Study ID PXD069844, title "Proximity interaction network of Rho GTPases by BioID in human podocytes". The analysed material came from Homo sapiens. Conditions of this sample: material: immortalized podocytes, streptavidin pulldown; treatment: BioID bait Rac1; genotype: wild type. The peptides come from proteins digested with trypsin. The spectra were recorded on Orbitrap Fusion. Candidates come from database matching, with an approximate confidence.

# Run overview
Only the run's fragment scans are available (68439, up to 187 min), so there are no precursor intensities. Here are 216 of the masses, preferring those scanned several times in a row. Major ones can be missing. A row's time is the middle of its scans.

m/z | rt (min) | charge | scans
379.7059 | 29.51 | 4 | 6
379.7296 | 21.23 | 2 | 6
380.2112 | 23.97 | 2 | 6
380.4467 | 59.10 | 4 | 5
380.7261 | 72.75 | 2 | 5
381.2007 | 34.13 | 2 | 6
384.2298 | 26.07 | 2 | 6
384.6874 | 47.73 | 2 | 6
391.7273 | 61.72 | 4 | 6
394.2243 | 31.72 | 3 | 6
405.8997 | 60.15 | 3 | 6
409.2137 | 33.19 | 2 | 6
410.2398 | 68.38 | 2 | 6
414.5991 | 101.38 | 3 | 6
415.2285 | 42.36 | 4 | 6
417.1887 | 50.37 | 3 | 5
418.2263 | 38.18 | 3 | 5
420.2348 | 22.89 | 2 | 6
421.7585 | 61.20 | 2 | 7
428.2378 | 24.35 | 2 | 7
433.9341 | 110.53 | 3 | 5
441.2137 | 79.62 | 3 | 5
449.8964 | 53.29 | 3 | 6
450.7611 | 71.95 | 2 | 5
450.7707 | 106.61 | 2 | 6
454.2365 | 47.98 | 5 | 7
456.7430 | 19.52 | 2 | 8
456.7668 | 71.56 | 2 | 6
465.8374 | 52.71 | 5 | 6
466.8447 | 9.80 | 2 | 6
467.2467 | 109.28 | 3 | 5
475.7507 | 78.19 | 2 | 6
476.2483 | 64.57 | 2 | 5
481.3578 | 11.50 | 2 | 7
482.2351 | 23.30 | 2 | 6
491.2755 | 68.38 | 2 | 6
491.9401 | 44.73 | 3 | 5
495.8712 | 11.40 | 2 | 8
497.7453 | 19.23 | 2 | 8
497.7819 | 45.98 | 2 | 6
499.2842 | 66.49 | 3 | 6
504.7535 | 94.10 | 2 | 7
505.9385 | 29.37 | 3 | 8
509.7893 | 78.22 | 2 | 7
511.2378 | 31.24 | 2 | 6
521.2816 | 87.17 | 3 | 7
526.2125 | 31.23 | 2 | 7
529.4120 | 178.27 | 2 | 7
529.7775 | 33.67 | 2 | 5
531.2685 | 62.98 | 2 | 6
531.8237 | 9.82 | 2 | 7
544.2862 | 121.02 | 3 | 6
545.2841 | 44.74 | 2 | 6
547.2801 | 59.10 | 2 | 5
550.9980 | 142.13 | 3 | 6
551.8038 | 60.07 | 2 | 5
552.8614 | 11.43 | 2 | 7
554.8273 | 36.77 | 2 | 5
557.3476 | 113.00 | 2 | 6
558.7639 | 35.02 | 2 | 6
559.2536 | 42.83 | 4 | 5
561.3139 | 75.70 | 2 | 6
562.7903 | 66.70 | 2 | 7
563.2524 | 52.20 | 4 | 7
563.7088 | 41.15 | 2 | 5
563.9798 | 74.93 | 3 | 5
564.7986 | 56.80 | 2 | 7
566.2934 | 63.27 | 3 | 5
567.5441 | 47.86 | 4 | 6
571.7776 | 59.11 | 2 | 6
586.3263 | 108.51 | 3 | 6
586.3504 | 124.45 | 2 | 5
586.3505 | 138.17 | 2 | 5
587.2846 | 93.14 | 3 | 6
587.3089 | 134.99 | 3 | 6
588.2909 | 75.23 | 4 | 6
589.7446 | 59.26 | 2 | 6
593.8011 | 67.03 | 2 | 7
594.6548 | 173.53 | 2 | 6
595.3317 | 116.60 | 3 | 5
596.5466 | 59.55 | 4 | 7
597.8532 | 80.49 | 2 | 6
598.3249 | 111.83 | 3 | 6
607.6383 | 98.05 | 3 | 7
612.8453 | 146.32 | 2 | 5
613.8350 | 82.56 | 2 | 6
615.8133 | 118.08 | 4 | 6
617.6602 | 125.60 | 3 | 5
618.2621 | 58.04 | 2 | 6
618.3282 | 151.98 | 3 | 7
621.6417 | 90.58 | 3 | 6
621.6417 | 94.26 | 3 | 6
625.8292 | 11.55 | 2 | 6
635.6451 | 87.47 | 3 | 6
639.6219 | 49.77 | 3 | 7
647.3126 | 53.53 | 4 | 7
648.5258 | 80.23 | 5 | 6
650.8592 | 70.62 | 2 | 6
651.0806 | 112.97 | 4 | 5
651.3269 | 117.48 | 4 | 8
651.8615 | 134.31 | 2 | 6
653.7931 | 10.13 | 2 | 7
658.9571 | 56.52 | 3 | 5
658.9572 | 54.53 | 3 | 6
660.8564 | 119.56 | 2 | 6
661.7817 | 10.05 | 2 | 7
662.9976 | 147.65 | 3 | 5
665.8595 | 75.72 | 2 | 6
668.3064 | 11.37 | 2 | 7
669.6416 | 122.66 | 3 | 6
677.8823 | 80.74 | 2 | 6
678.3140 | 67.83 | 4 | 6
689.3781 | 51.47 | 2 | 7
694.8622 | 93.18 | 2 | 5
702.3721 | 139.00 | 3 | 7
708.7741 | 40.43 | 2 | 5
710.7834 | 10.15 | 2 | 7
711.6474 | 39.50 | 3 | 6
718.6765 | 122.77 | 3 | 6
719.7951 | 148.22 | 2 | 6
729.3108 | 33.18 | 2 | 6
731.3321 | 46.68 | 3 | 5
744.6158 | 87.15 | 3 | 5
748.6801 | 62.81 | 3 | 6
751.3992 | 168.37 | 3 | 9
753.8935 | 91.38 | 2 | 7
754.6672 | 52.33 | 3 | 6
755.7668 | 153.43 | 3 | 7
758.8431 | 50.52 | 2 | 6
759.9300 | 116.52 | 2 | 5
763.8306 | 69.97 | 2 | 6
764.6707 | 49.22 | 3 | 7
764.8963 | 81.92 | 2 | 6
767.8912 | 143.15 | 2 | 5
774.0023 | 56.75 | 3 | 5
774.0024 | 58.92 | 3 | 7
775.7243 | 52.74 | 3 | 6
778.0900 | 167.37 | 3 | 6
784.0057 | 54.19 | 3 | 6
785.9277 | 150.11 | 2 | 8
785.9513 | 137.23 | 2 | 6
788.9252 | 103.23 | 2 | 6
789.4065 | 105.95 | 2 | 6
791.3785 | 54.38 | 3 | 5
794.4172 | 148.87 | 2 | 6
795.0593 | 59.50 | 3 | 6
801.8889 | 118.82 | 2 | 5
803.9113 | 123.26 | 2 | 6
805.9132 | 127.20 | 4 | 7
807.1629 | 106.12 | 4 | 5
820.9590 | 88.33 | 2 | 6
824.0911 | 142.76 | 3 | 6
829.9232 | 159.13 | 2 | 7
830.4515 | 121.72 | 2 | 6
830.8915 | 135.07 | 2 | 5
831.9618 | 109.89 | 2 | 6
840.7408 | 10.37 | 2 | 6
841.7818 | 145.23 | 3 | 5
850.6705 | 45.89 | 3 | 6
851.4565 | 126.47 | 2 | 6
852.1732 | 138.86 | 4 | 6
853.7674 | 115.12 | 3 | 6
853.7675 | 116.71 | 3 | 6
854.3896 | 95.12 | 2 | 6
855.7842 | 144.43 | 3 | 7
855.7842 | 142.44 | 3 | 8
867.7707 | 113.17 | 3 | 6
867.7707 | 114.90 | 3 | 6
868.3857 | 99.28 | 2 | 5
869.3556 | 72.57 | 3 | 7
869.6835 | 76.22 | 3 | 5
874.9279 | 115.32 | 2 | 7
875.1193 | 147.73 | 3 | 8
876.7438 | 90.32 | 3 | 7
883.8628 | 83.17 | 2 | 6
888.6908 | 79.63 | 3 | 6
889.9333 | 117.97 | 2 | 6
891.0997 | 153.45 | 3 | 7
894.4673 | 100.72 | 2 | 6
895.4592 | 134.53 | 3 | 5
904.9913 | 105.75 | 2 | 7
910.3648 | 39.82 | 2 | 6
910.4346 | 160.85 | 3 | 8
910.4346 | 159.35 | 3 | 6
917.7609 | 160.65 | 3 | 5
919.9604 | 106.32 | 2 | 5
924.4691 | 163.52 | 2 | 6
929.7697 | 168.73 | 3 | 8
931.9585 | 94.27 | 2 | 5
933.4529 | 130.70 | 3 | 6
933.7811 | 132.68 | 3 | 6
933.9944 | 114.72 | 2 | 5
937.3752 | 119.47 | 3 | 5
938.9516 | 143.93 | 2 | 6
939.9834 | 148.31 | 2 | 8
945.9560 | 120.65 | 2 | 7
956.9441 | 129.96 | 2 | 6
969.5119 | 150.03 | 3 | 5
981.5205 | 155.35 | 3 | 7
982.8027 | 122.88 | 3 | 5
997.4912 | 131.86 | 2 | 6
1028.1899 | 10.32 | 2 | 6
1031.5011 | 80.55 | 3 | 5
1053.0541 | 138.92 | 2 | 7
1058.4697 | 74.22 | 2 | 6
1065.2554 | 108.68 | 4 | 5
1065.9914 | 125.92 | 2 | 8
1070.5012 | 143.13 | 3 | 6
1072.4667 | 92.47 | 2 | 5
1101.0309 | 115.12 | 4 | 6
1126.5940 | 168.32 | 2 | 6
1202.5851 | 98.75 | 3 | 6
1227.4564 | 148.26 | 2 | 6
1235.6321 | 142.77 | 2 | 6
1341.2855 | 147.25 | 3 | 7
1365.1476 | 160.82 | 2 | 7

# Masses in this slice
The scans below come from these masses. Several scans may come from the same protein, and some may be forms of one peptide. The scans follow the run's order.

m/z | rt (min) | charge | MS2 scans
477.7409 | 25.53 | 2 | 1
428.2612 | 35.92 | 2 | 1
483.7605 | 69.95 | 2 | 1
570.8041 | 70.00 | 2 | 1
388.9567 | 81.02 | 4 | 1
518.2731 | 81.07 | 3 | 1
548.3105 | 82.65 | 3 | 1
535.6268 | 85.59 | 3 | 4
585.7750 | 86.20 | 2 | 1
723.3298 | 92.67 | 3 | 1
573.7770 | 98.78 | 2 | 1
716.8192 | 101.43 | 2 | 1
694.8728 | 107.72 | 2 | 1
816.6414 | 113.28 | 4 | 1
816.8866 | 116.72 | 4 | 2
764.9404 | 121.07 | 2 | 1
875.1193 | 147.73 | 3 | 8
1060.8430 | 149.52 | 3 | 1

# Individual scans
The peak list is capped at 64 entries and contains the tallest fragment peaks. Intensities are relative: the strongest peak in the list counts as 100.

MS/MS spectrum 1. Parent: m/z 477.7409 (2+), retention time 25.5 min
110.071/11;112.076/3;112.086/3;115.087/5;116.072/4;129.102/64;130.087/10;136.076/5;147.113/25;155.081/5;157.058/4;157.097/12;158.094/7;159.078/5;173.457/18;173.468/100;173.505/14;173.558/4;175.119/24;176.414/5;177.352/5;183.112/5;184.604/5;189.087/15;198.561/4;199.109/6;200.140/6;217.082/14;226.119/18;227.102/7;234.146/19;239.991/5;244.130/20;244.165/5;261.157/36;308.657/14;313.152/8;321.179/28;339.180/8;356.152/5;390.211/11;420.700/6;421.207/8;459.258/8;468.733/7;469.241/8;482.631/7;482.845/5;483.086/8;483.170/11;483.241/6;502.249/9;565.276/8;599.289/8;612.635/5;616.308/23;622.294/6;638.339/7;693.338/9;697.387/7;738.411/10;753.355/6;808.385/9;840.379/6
Best hit: (-17.03)-QARPEGASR
Match confidence: 95%
Peak annotations: y1+ at 175.119; y6+ at 616.308; y6++ at 308.657; y4+ at 390.211; b7+ at 693.338; b5+ at 565.276; b3+ at 339.180; y1-NH3+ at 158.094; precursor-H2O++ at 468.733; b6+ at 622.294; a2+ at 155.081; R-NH3 immonium at 112.086

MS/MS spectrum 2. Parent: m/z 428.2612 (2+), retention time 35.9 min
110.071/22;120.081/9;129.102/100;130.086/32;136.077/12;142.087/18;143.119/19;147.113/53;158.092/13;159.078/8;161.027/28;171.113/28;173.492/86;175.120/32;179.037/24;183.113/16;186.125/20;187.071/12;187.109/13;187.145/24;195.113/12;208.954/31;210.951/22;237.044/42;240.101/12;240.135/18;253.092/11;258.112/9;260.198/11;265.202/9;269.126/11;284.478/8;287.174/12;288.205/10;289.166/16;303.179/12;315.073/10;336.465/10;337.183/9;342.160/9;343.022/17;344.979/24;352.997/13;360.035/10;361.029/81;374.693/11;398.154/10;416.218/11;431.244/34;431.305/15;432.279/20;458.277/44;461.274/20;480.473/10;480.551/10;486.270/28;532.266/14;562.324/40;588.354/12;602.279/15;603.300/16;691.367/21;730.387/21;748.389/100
Best hit: unknown

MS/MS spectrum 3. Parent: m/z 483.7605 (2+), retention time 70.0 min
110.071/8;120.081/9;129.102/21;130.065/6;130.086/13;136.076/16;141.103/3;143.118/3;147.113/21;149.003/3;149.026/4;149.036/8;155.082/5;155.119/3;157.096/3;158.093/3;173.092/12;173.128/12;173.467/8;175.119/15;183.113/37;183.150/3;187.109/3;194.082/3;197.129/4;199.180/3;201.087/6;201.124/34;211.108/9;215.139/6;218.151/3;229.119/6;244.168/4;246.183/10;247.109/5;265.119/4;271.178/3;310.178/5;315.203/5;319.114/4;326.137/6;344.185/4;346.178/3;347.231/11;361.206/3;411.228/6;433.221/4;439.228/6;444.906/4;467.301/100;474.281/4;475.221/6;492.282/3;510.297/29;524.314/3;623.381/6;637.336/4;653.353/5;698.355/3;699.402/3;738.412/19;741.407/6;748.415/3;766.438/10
Best hit: EVDIYTVK
Match confidence: 95%
Peak annotations: a2+ at 201.124; y4+ at 510.297; y1-H2O+ at 129.102; y1+ at 147.113; y6+ at 738.412; Y immonium at 136.076; y1-NH3+ at 130.086; y3+ at 347.231; y2+ at 246.183; b2-H2O+ at 211.108; b4-H2O+ at 439.228; y5+ at 623.381; b3-H2O+ at 326.137; b2+ at 229.119; y4-H2O+ at 492.282

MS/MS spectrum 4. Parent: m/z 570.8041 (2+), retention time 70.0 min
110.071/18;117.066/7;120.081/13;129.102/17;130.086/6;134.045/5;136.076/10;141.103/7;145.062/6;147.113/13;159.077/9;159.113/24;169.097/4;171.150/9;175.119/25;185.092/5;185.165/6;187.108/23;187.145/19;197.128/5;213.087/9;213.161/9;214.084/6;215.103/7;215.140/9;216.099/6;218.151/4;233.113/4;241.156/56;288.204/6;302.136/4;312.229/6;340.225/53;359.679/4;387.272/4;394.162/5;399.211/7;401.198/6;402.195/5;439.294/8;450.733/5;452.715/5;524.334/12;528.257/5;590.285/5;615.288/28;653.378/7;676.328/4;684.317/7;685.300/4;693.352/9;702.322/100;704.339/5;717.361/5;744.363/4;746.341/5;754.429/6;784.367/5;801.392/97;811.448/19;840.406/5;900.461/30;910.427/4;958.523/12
Best hit: (+27.99)-VIVVSSESHR
Match confidence: 90%
Peak annotations: y6+ at 702.322; y7+ at 801.392; b2+ at 241.156; b3+ at 340.225; y8+ at 900.461; y5+ at 615.288; y1+ at 175.119; internal-VS-CO at 159.113; internal-VS at 187.108; H immonium at 110.071; a2+ at 213.161; b4+ at 439.294; y3+ at 399.211; y6-H2O+ at 684.317; a3+ at 312.229; y7++ at 401.198; y4+ at 528.257; y7-NH3+ at 784.367; y8++ at 450.733; internal-VS-H2O at 169.097; y6-NH3+ at 685.300

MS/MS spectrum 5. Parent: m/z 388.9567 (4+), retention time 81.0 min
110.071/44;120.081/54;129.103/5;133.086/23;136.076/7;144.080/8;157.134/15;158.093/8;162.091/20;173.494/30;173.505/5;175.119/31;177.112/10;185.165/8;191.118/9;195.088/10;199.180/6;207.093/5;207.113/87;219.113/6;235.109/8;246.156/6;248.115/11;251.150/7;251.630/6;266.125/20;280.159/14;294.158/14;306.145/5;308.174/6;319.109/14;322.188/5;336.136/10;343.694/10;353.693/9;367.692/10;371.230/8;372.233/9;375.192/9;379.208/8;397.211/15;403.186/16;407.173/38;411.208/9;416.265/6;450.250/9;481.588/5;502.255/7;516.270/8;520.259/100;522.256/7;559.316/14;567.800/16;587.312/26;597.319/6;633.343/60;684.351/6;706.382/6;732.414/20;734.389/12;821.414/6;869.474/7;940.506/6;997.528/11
Best hit: SFALHGAHVILAC(+58.01)R
Match confidence: 99%
Peak annotations: y4+ at 520.259; a2+ at 207.113; y5+ at 633.343; F immonium at 120.081; H immonium at 110.071; y3+ at 407.173; y1+ at 175.119; y6+ at 732.414; internal-HGA at 266.125; internal-HGAH at 403.186; y10++ at 567.800; y2-NH3+ at 319.109; y9+ at 997.528; internal-HG at 195.088; y2+ at 336.136; internal-FA-CO at 191.118; b8++ at 411.208; y1-NH3+ at 158.093; b2+ at 235.109; y7+ at 869.474; internal-LH at 251.150; y8+ at 940.506; b7+ at 684.351; internal-FA at 219.113; internal-LHG at 308.174; b8+ at 821.414; b3+ at 306.145; internal-ALH at 322.188

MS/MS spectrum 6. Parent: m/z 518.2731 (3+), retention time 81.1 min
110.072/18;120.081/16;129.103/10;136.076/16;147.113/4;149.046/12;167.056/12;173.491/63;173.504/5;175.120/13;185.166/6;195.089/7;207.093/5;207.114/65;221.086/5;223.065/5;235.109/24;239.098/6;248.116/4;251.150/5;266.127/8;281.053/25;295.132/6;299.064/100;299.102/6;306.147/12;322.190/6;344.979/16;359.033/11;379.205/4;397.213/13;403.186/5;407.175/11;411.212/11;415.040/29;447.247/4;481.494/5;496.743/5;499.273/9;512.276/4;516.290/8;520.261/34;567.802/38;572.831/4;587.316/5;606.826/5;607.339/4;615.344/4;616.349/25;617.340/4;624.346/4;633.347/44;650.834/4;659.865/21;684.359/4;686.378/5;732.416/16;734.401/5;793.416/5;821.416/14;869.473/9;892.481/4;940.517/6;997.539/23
Same neutral mass as scan 5, at another charge and at about the same time. Recurring here: that scan's y3+, y4+, y5+, y6+, y7+, y8+, y9+ and y10++.
Best hit: SFALHGAHVILAC(+58.01)R
Match confidence: 99%
Peak annotations: a2+ at 207.114; y5+ at 633.347; y10++ at 567.802; y4+ at 520.261; b2+ at 235.109; y9+ at 997.539; y12++ at 659.865; H immonium at 110.072; F immonium at 120.081; y6+ at 732.416; b8+ at 821.416; y1+ at 175.120; b3+ at 306.147; y3+ at 407.175; b8++ at 411.212; y7+ at 869.473; y9++ at 499.273; internal-HGA at 266.127; internal-HG at 195.089; internal-ALH at 322.190; y8+ at 940.517; a8+ at 793.416; internal-HGAH at 403.186; y11++ at 624.346; precursor-H2O+++ at 512.276; b7+ at 684.359

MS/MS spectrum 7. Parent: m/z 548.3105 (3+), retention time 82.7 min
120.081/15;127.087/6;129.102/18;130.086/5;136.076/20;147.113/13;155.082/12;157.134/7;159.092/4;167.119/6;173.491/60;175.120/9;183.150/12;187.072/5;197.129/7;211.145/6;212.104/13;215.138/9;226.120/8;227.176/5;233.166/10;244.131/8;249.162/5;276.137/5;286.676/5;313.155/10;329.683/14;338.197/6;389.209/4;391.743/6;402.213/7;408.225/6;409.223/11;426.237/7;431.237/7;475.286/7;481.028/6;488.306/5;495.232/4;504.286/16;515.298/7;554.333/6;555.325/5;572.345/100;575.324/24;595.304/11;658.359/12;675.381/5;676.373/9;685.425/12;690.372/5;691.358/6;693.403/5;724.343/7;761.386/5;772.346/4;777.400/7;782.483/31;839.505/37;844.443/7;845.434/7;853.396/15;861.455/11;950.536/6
Best hit: KDFIATQGPLPNTLK
Match confidence: 99%
Peak annotations: y5+ at 572.345; y8+ at 839.505; y7+ at 782.483; b5+ at 575.324; y1-H2O+ at 129.102; b4+ at 504.286; F immonium at 120.081; b6-H2O++ at 329.683; y1+ at 147.113; internal-PN at 212.104; y6+ at 685.425; internal-PL-CO at 183.150; b6-H2O+ at 658.359; internal-GP at 155.082; b8+ at 861.455; internal-PNT at 313.155; internal-TL at 215.138; b6+ at 676.373; b2+ at 244.131; b2-H2O+ at 226.120; y4+ at 475.286; internal-LPNT at 426.237; internal-TL-H2O at 197.129; y9-NH3+ at 950.536; internal-PL at 211.145; y7++ at 391.743; y5-H2O+ at 554.333; internal-GP-CO at 127.087; y1-NH3+ at 130.086; y5++ at 286.676

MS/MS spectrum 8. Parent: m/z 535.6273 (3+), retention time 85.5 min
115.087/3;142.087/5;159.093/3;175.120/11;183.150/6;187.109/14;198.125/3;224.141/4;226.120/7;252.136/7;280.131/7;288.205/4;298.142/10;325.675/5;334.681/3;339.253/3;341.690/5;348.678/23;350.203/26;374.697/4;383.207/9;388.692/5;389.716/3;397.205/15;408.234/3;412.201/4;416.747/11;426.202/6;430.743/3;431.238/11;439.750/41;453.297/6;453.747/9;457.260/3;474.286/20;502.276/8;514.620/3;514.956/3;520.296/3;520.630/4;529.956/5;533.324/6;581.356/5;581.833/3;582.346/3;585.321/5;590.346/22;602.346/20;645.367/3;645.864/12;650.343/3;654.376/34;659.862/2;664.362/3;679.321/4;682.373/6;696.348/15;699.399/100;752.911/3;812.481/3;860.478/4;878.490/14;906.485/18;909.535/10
Best hit: no reliable match

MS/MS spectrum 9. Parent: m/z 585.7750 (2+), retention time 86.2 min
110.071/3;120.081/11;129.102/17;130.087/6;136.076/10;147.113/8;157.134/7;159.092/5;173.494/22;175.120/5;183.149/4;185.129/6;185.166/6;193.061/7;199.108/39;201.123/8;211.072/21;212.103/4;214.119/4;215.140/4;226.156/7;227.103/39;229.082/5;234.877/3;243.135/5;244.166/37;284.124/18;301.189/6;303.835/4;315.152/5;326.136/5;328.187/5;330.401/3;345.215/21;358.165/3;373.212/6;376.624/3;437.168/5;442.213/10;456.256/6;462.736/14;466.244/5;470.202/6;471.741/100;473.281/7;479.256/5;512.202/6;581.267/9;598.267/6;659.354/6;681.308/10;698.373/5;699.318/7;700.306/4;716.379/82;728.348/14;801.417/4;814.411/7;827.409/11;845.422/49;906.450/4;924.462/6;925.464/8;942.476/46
Best hit: (+27.99)-EAPEGWQTPK
Match confidence: 80%
Peak annotations: y8++ at 471.741; y6+ at 716.379; y7+ at 845.422; y8+ at 942.476; internal-PE at 227.103; internal-TP at 199.108; y2+ at 244.166; y3+ at 345.215; b2-H2O+ at 211.072; internal-PEG at 284.124; y1-H2O+ at 129.102; y8-H2O++ at 462.736; y7-H2O+ at 827.409; y1+ at 147.113; internal-PEGWQT at 699.318; y4+ at 473.281; y2-H2O+ at 226.156; internal-PEGWQ at 598.267; y8-H2O+ at 924.462; y1-NH3+ at 130.087; y5+ at 659.354; b5+ at 512.202; b2+ at 229.082; b4-H2O+ at 437.168; y6-H2O+ at 698.373; y3-NH3+ at 328.187; b3+ at 326.136; W immonium at 159.092

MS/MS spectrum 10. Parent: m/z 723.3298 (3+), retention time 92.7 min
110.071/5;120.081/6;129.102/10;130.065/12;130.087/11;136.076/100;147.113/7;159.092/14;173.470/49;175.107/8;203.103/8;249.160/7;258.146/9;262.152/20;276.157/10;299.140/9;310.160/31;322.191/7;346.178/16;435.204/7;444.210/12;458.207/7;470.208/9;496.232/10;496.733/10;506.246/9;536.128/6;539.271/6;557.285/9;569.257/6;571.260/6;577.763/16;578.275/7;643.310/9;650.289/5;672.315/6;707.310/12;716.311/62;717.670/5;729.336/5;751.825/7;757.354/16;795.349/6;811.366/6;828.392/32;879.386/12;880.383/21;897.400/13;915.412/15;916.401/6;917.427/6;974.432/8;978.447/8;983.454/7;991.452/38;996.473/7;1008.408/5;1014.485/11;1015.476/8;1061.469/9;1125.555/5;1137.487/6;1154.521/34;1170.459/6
Best hit: TTK(+226.08)DGWVYYANHTEEK
Match confidence: 85%
Peak annotations: Y immonium at 136.076; y8+ at 991.452; y9+ at 1154.521; y7+ at 828.392; y6+ at 757.354; y9++ at 577.763; b6+ at 915.412; W immonium at 159.092; b6-H2O+ at 897.400; b7+ at 1014.485; y1-NH3+ at 130.087; y8++ 13C at 496.733; y2+ at 276.157; y8++ at 496.232; y1-H2O+ at 129.102; internal-K(+226.08)D at 470.208; y5+ at 643.310; y2-H2O+ at 258.146; y4+ at 506.246; b3+ at 557.285; b2+ at 203.103; y8-NH3+ at 974.432; a2+ at 175.107; y1+ at 147.113; b6++ at 458.207; b7-H2O+ at 996.473; y14++ at 983.454; y9-NH3++ at 569.257; b3-H2O+ at 539.271; y9-NH3+ at 1137.487; internal-TK(+226.08)D at 571.260; b4+ at 672.315; y7-NH3+ at 811.366; b5+ at 729.336; H immonium at 110.071; precursor-NH3+++ at 717.670

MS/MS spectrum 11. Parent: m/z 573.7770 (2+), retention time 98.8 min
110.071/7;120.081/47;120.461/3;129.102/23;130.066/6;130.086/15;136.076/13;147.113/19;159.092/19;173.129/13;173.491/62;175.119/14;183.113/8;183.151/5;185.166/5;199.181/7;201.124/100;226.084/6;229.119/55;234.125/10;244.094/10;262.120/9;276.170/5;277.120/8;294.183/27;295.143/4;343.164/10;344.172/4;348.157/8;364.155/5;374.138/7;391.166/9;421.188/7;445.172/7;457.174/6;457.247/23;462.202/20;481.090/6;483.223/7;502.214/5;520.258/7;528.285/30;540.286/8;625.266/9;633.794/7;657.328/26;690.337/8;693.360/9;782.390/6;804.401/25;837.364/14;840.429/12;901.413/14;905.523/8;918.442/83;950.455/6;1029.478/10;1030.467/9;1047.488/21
Best hit: VENFEAYFK
Match confidence: 99%
Peak annotations: a2+ at 201.124; y7+ at 918.442; b2+ at 229.119; F immonium at 120.081; y4+ at 528.285; y2+ at 294.183; y5+ at 657.328; y6+ at 804.401; y3+ at 457.247; y1-H2O+ at 129.102; y8+ at 1047.488; internal-NFEA at 462.202; y1+ at 147.113; y1-NH3+ at 130.086; y7-NH3+ at 901.413; Y immonium at 136.076; internal-EN at 244.094; internal-NF-CO at 234.125; y8-H2O+ at 1029.478; b3+ at 343.164; internal-NF at 262.120; internal-ENF at 391.166; y8-NH3+ at 1030.467; internal-FEA at 348.157; internal-FE at 277.120; internal-EN-H2O at 226.084; internal-EAY at 364.155; y2-H2O+ at 276.170

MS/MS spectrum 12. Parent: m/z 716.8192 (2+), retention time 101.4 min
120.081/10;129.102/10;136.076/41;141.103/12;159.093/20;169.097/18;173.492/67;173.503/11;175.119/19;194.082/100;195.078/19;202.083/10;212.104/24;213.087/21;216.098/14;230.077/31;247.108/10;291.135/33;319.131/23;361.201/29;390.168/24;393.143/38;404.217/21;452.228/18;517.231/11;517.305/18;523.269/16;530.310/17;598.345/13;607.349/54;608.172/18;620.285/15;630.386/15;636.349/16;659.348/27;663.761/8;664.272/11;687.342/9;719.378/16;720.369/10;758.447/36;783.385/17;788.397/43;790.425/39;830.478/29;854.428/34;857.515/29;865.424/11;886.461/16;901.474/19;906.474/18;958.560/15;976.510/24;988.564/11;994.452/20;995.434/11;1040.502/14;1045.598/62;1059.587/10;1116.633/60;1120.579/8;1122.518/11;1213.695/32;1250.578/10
Best hit: NDYWAM(+15.99)LAYNR
Match confidence: 99%
Peak annotations: Y immonium at 136.076; y7-CH4SO+ at 790.425; b3+ at 393.143; y7+ at 854.428; b2+ at 230.077; y8-CH4SO+ at 976.510; W immonium at 159.093; y1+ at 175.119; y3+ at 452.228; y6+ at 783.385; y4+ at 523.269; y5+ at 636.349; y8+ at 1040.502; a2+ at 202.083

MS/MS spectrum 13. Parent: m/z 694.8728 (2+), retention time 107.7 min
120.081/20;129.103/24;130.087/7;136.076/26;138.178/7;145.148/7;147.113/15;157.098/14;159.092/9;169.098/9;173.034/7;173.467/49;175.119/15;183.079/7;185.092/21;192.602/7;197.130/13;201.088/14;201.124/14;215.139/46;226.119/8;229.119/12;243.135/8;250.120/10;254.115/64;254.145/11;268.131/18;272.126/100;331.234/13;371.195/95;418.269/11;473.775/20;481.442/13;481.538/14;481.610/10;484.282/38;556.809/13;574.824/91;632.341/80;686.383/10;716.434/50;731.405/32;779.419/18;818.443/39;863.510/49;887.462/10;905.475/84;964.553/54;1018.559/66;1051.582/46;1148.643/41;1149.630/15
Best hit: (+42.01)-ASAVLSSVPTTASR
Match confidence: 99%
Peak annotations: b3+ at 272.126; b4+ at 371.195; y9+ at 905.475; y6+ at 632.341; y10+ at 1018.559; b3-H2O+ at 254.115; y8+ at 818.443; b5+ at 484.282; y7+ at 731.405; y1+ at 175.119; b2+ at 201.088; internal-LS at 201.124; internal-VP at 197.130; y9-H2O+ at 887.462; b2-H2O+ at 183.079

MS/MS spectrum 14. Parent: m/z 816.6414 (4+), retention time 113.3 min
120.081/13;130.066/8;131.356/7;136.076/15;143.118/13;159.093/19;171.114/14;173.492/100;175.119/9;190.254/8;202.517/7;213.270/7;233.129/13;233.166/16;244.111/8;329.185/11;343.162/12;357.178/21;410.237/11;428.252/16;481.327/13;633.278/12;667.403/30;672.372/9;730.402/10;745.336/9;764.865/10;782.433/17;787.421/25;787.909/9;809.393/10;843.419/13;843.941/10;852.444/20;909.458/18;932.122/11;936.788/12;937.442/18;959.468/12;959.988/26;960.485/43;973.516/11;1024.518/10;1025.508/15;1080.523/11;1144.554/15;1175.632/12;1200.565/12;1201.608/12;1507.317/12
Best hit: VAGDLPYGWEQETDENGQVFFVDHINKR
Match confidence: 90%
Peak annotations: y16++ 13C at 960.485; y5+ at 667.403; y16++ at 959.988; y13++ at 787.421; internal-AGDL at 357.178; W immonium at 159.093; y15++ at 909.458; y6+ at 782.433; y19-NH3++ at 1144.554; Y immonium at 136.076; b2+ at 171.114; y14-NH3++ at 843.419; a2+ at 143.118; F immonium at 120.081; b9+ at 959.468; y23+++ at 936.788; b4+ at 343.162; y9+ at 1175.632; y17++ at 1024.518; y12++ at 730.402; y1+ at 175.119

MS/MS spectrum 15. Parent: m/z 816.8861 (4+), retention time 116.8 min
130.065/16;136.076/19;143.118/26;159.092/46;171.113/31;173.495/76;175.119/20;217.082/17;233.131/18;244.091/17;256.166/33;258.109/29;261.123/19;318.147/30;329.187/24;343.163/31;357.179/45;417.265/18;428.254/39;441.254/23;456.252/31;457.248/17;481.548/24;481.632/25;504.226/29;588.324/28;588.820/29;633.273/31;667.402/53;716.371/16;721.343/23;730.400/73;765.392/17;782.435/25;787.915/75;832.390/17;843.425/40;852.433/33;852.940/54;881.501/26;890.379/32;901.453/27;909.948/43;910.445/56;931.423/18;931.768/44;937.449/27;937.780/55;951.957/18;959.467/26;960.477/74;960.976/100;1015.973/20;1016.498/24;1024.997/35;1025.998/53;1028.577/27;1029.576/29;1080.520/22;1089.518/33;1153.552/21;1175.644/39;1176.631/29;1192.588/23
Compared with scan 14, this peptide measures about 0.98 Da heavier. Shared peaks include scan 14's b2+, b4+, b9+, y1+, y5+, y6+, y9+ and y12++. Moved by the same mass, divided by the ion's charge: scan 14's y13++ to 787.915, y15++ to 909.948, y16++ to 960.477, y17++ to 1024.997.
Best hit: VAGDLPYGWEQETDEN(+0.98)GQVFFVDHINKR
Match confidence: 98%
Peak annotations: y16++ 13C at 960.976; y13++ at 787.915; y16++ at 960.477; y12++ at 730.400; y15++ 13C at 910.445; y14++ 13C at 852.940; y5+ at 667.402; W immonium at 159.092; internal-AGDL at 357.179; y15++ at 909.948; y14-H2O++ at 843.425; a5+ at 428.254; y9+ at 1175.644; y17++ at 1024.997; y14++ at 852.433; b5+ at 456.252; b2+ at 171.113; internal-PYGWE at 633.273; b4+ at 343.163; internal-PYG at 318.147; y8+ 13C at 1029.576; internal-EQ at 258.109; internal-PYGW at 504.226; y9++ at 588.324; y15-NH3++ at 901.453; y8+ at 1028.577; a2+ at 143.118; y7+ at 881.501; b9+ at 959.467; y6+ at 782.435; y17-NH3++ at 1016.498; y7++ at 441.254; y18-NH3++ at 1080.520; y19++ at 1153.552; y17-H2O++ at 1015.973; y1+ at 175.119; Y immonium at 136.076; internal-PY at 261.123; y16-NH3++ at 951.957; y3+ at 417.265; internal-PY-CO at 233.131; internal-TD at 217.082; y6-NH3+ at 765.392; b7+ at 716.371

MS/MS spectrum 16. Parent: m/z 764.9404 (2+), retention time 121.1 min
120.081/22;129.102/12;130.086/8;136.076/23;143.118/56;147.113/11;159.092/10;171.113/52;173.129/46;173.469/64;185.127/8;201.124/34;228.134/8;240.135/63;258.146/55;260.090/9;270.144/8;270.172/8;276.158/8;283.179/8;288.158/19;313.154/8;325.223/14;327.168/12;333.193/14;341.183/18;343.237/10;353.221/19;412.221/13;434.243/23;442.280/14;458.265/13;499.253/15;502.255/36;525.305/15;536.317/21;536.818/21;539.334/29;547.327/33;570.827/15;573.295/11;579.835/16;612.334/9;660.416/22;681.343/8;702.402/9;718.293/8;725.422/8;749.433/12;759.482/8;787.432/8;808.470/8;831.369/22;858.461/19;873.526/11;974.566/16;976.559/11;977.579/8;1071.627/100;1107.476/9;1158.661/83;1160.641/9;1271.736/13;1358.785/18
Best hit: AVSISPTNVILTWK
Match confidence: 99%
Peak annotations: y9+ at 1071.627; y10+ at 1158.661; b3-H2O+ at 240.135; a2+ at 143.118; b3+ at 258.146; b2+ at 171.113; internal-SI-CO at 173.129; internal-SI at 201.124; y4+ at 547.327; y3+ at 434.243; y5+ at 660.416; y9++ at 536.317; y9++ 13C at 536.818; internal-SIS at 288.158; b4-H2O+ at 353.221; y12+ at 1358.785; y10++ at 579.835; y8+ at 974.566; internal-PTNVI at 525.305; y10-H2O++ at 570.827; y2+ at 333.193; internal-PTNV at 412.221; b5+ at 458.265; y11+ at 1271.736; y1-H2O+ at 129.102; y1+ at 147.113; y7+ at 873.526; W immonium at 159.092; y1-NH3+ at 130.086; internal-PTN at 313.154; internal-SIS-H2O at 270.144; y6+ at 759.482

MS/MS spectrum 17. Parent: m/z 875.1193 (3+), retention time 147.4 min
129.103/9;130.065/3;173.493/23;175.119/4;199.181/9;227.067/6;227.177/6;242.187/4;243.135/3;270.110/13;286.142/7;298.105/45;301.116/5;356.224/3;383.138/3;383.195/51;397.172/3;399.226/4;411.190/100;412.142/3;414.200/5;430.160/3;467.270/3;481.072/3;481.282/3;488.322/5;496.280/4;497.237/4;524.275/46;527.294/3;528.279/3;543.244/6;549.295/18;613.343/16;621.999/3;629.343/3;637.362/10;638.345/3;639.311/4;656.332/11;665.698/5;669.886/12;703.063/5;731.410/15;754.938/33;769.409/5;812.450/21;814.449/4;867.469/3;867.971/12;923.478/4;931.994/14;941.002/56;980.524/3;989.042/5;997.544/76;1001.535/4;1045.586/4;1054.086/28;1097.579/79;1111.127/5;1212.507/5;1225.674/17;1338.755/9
Best hit: unknown

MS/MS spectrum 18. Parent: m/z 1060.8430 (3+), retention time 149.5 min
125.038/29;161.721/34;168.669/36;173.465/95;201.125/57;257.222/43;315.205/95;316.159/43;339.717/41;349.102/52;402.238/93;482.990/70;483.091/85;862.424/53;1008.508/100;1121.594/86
Best hit: SLVQDAPLSDC(+58.01)TETIEGLELTEQTFSPAK
Match confidence: 60%
Peak annotations: y9+ at 1008.508; y3+ at 315.205; y4+ at 402.238; y10+ at 1121.594; b2+ at 201.125

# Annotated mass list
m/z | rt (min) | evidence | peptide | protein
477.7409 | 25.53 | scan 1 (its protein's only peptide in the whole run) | (-17.03)-QARPEGASR | ILDR2 (rests on one peptide)
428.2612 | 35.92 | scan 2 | no label | -
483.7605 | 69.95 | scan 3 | EVDIYTVK | PRMT1 (or a close relative)
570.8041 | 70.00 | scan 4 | (+27.99)-VIVVSSESHR | WWOX
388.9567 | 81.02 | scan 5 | SFALHGAHVILAC(+58.01)R | WWOX
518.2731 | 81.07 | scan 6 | SFALHGAHVILAC(+58.01)R | WWOX
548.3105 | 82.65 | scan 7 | KDFIATQGPLPNTLK | PTPRJ
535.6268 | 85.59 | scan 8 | no label | -
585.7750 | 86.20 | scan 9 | (+27.99)-EAPEGWQTPK (uncertain) | AURKAIP1, if the peptide is right
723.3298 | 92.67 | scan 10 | TTK(+226.08)DGWVYYANHTEEK | WWOX
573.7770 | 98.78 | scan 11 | VENFEAYFK | PTPRJ
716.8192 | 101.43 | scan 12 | NDYWAM(+15.99)LAYNR | WWOX
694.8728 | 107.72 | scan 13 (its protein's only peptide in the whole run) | (+42.01)-ASAVLSSVPTTASR | GKAP1 (rests on one peptide)
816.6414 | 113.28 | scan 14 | VAGDLPYGWEQETDENGQVFFVDHINKR | WWOX
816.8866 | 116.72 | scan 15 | VAGDLPYGWEQETDEN(+0.98)GQVFFVDHINKR | WWOX
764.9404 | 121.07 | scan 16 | AVSISPTNVILTWK | PTPRJ
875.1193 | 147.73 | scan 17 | no label | -
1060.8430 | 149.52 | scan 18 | SLVQDAPLSDC(+58.01)TETIEGLELTEQTFSPAK (uncertain) | ADD1, if the peptide is right

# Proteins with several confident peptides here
- Scans 4, 5, 6, 10, 12, 14 and 15: 5 peptides of WW domain-containing oxidoreductase (WWOX, Q9NZC7). These scans cover residues 26-41, 55-82, 143-156, 255-264 and 285-295 of its 414 residues.
- Scans 7, 11 and 16: 3 peptides of Receptor-type tyrosine-protein phosphatase eta (PTPRJ, Q12913). These scans cover residues 127-140, 1023-1031 and 1107-1121 of its 1337 residues.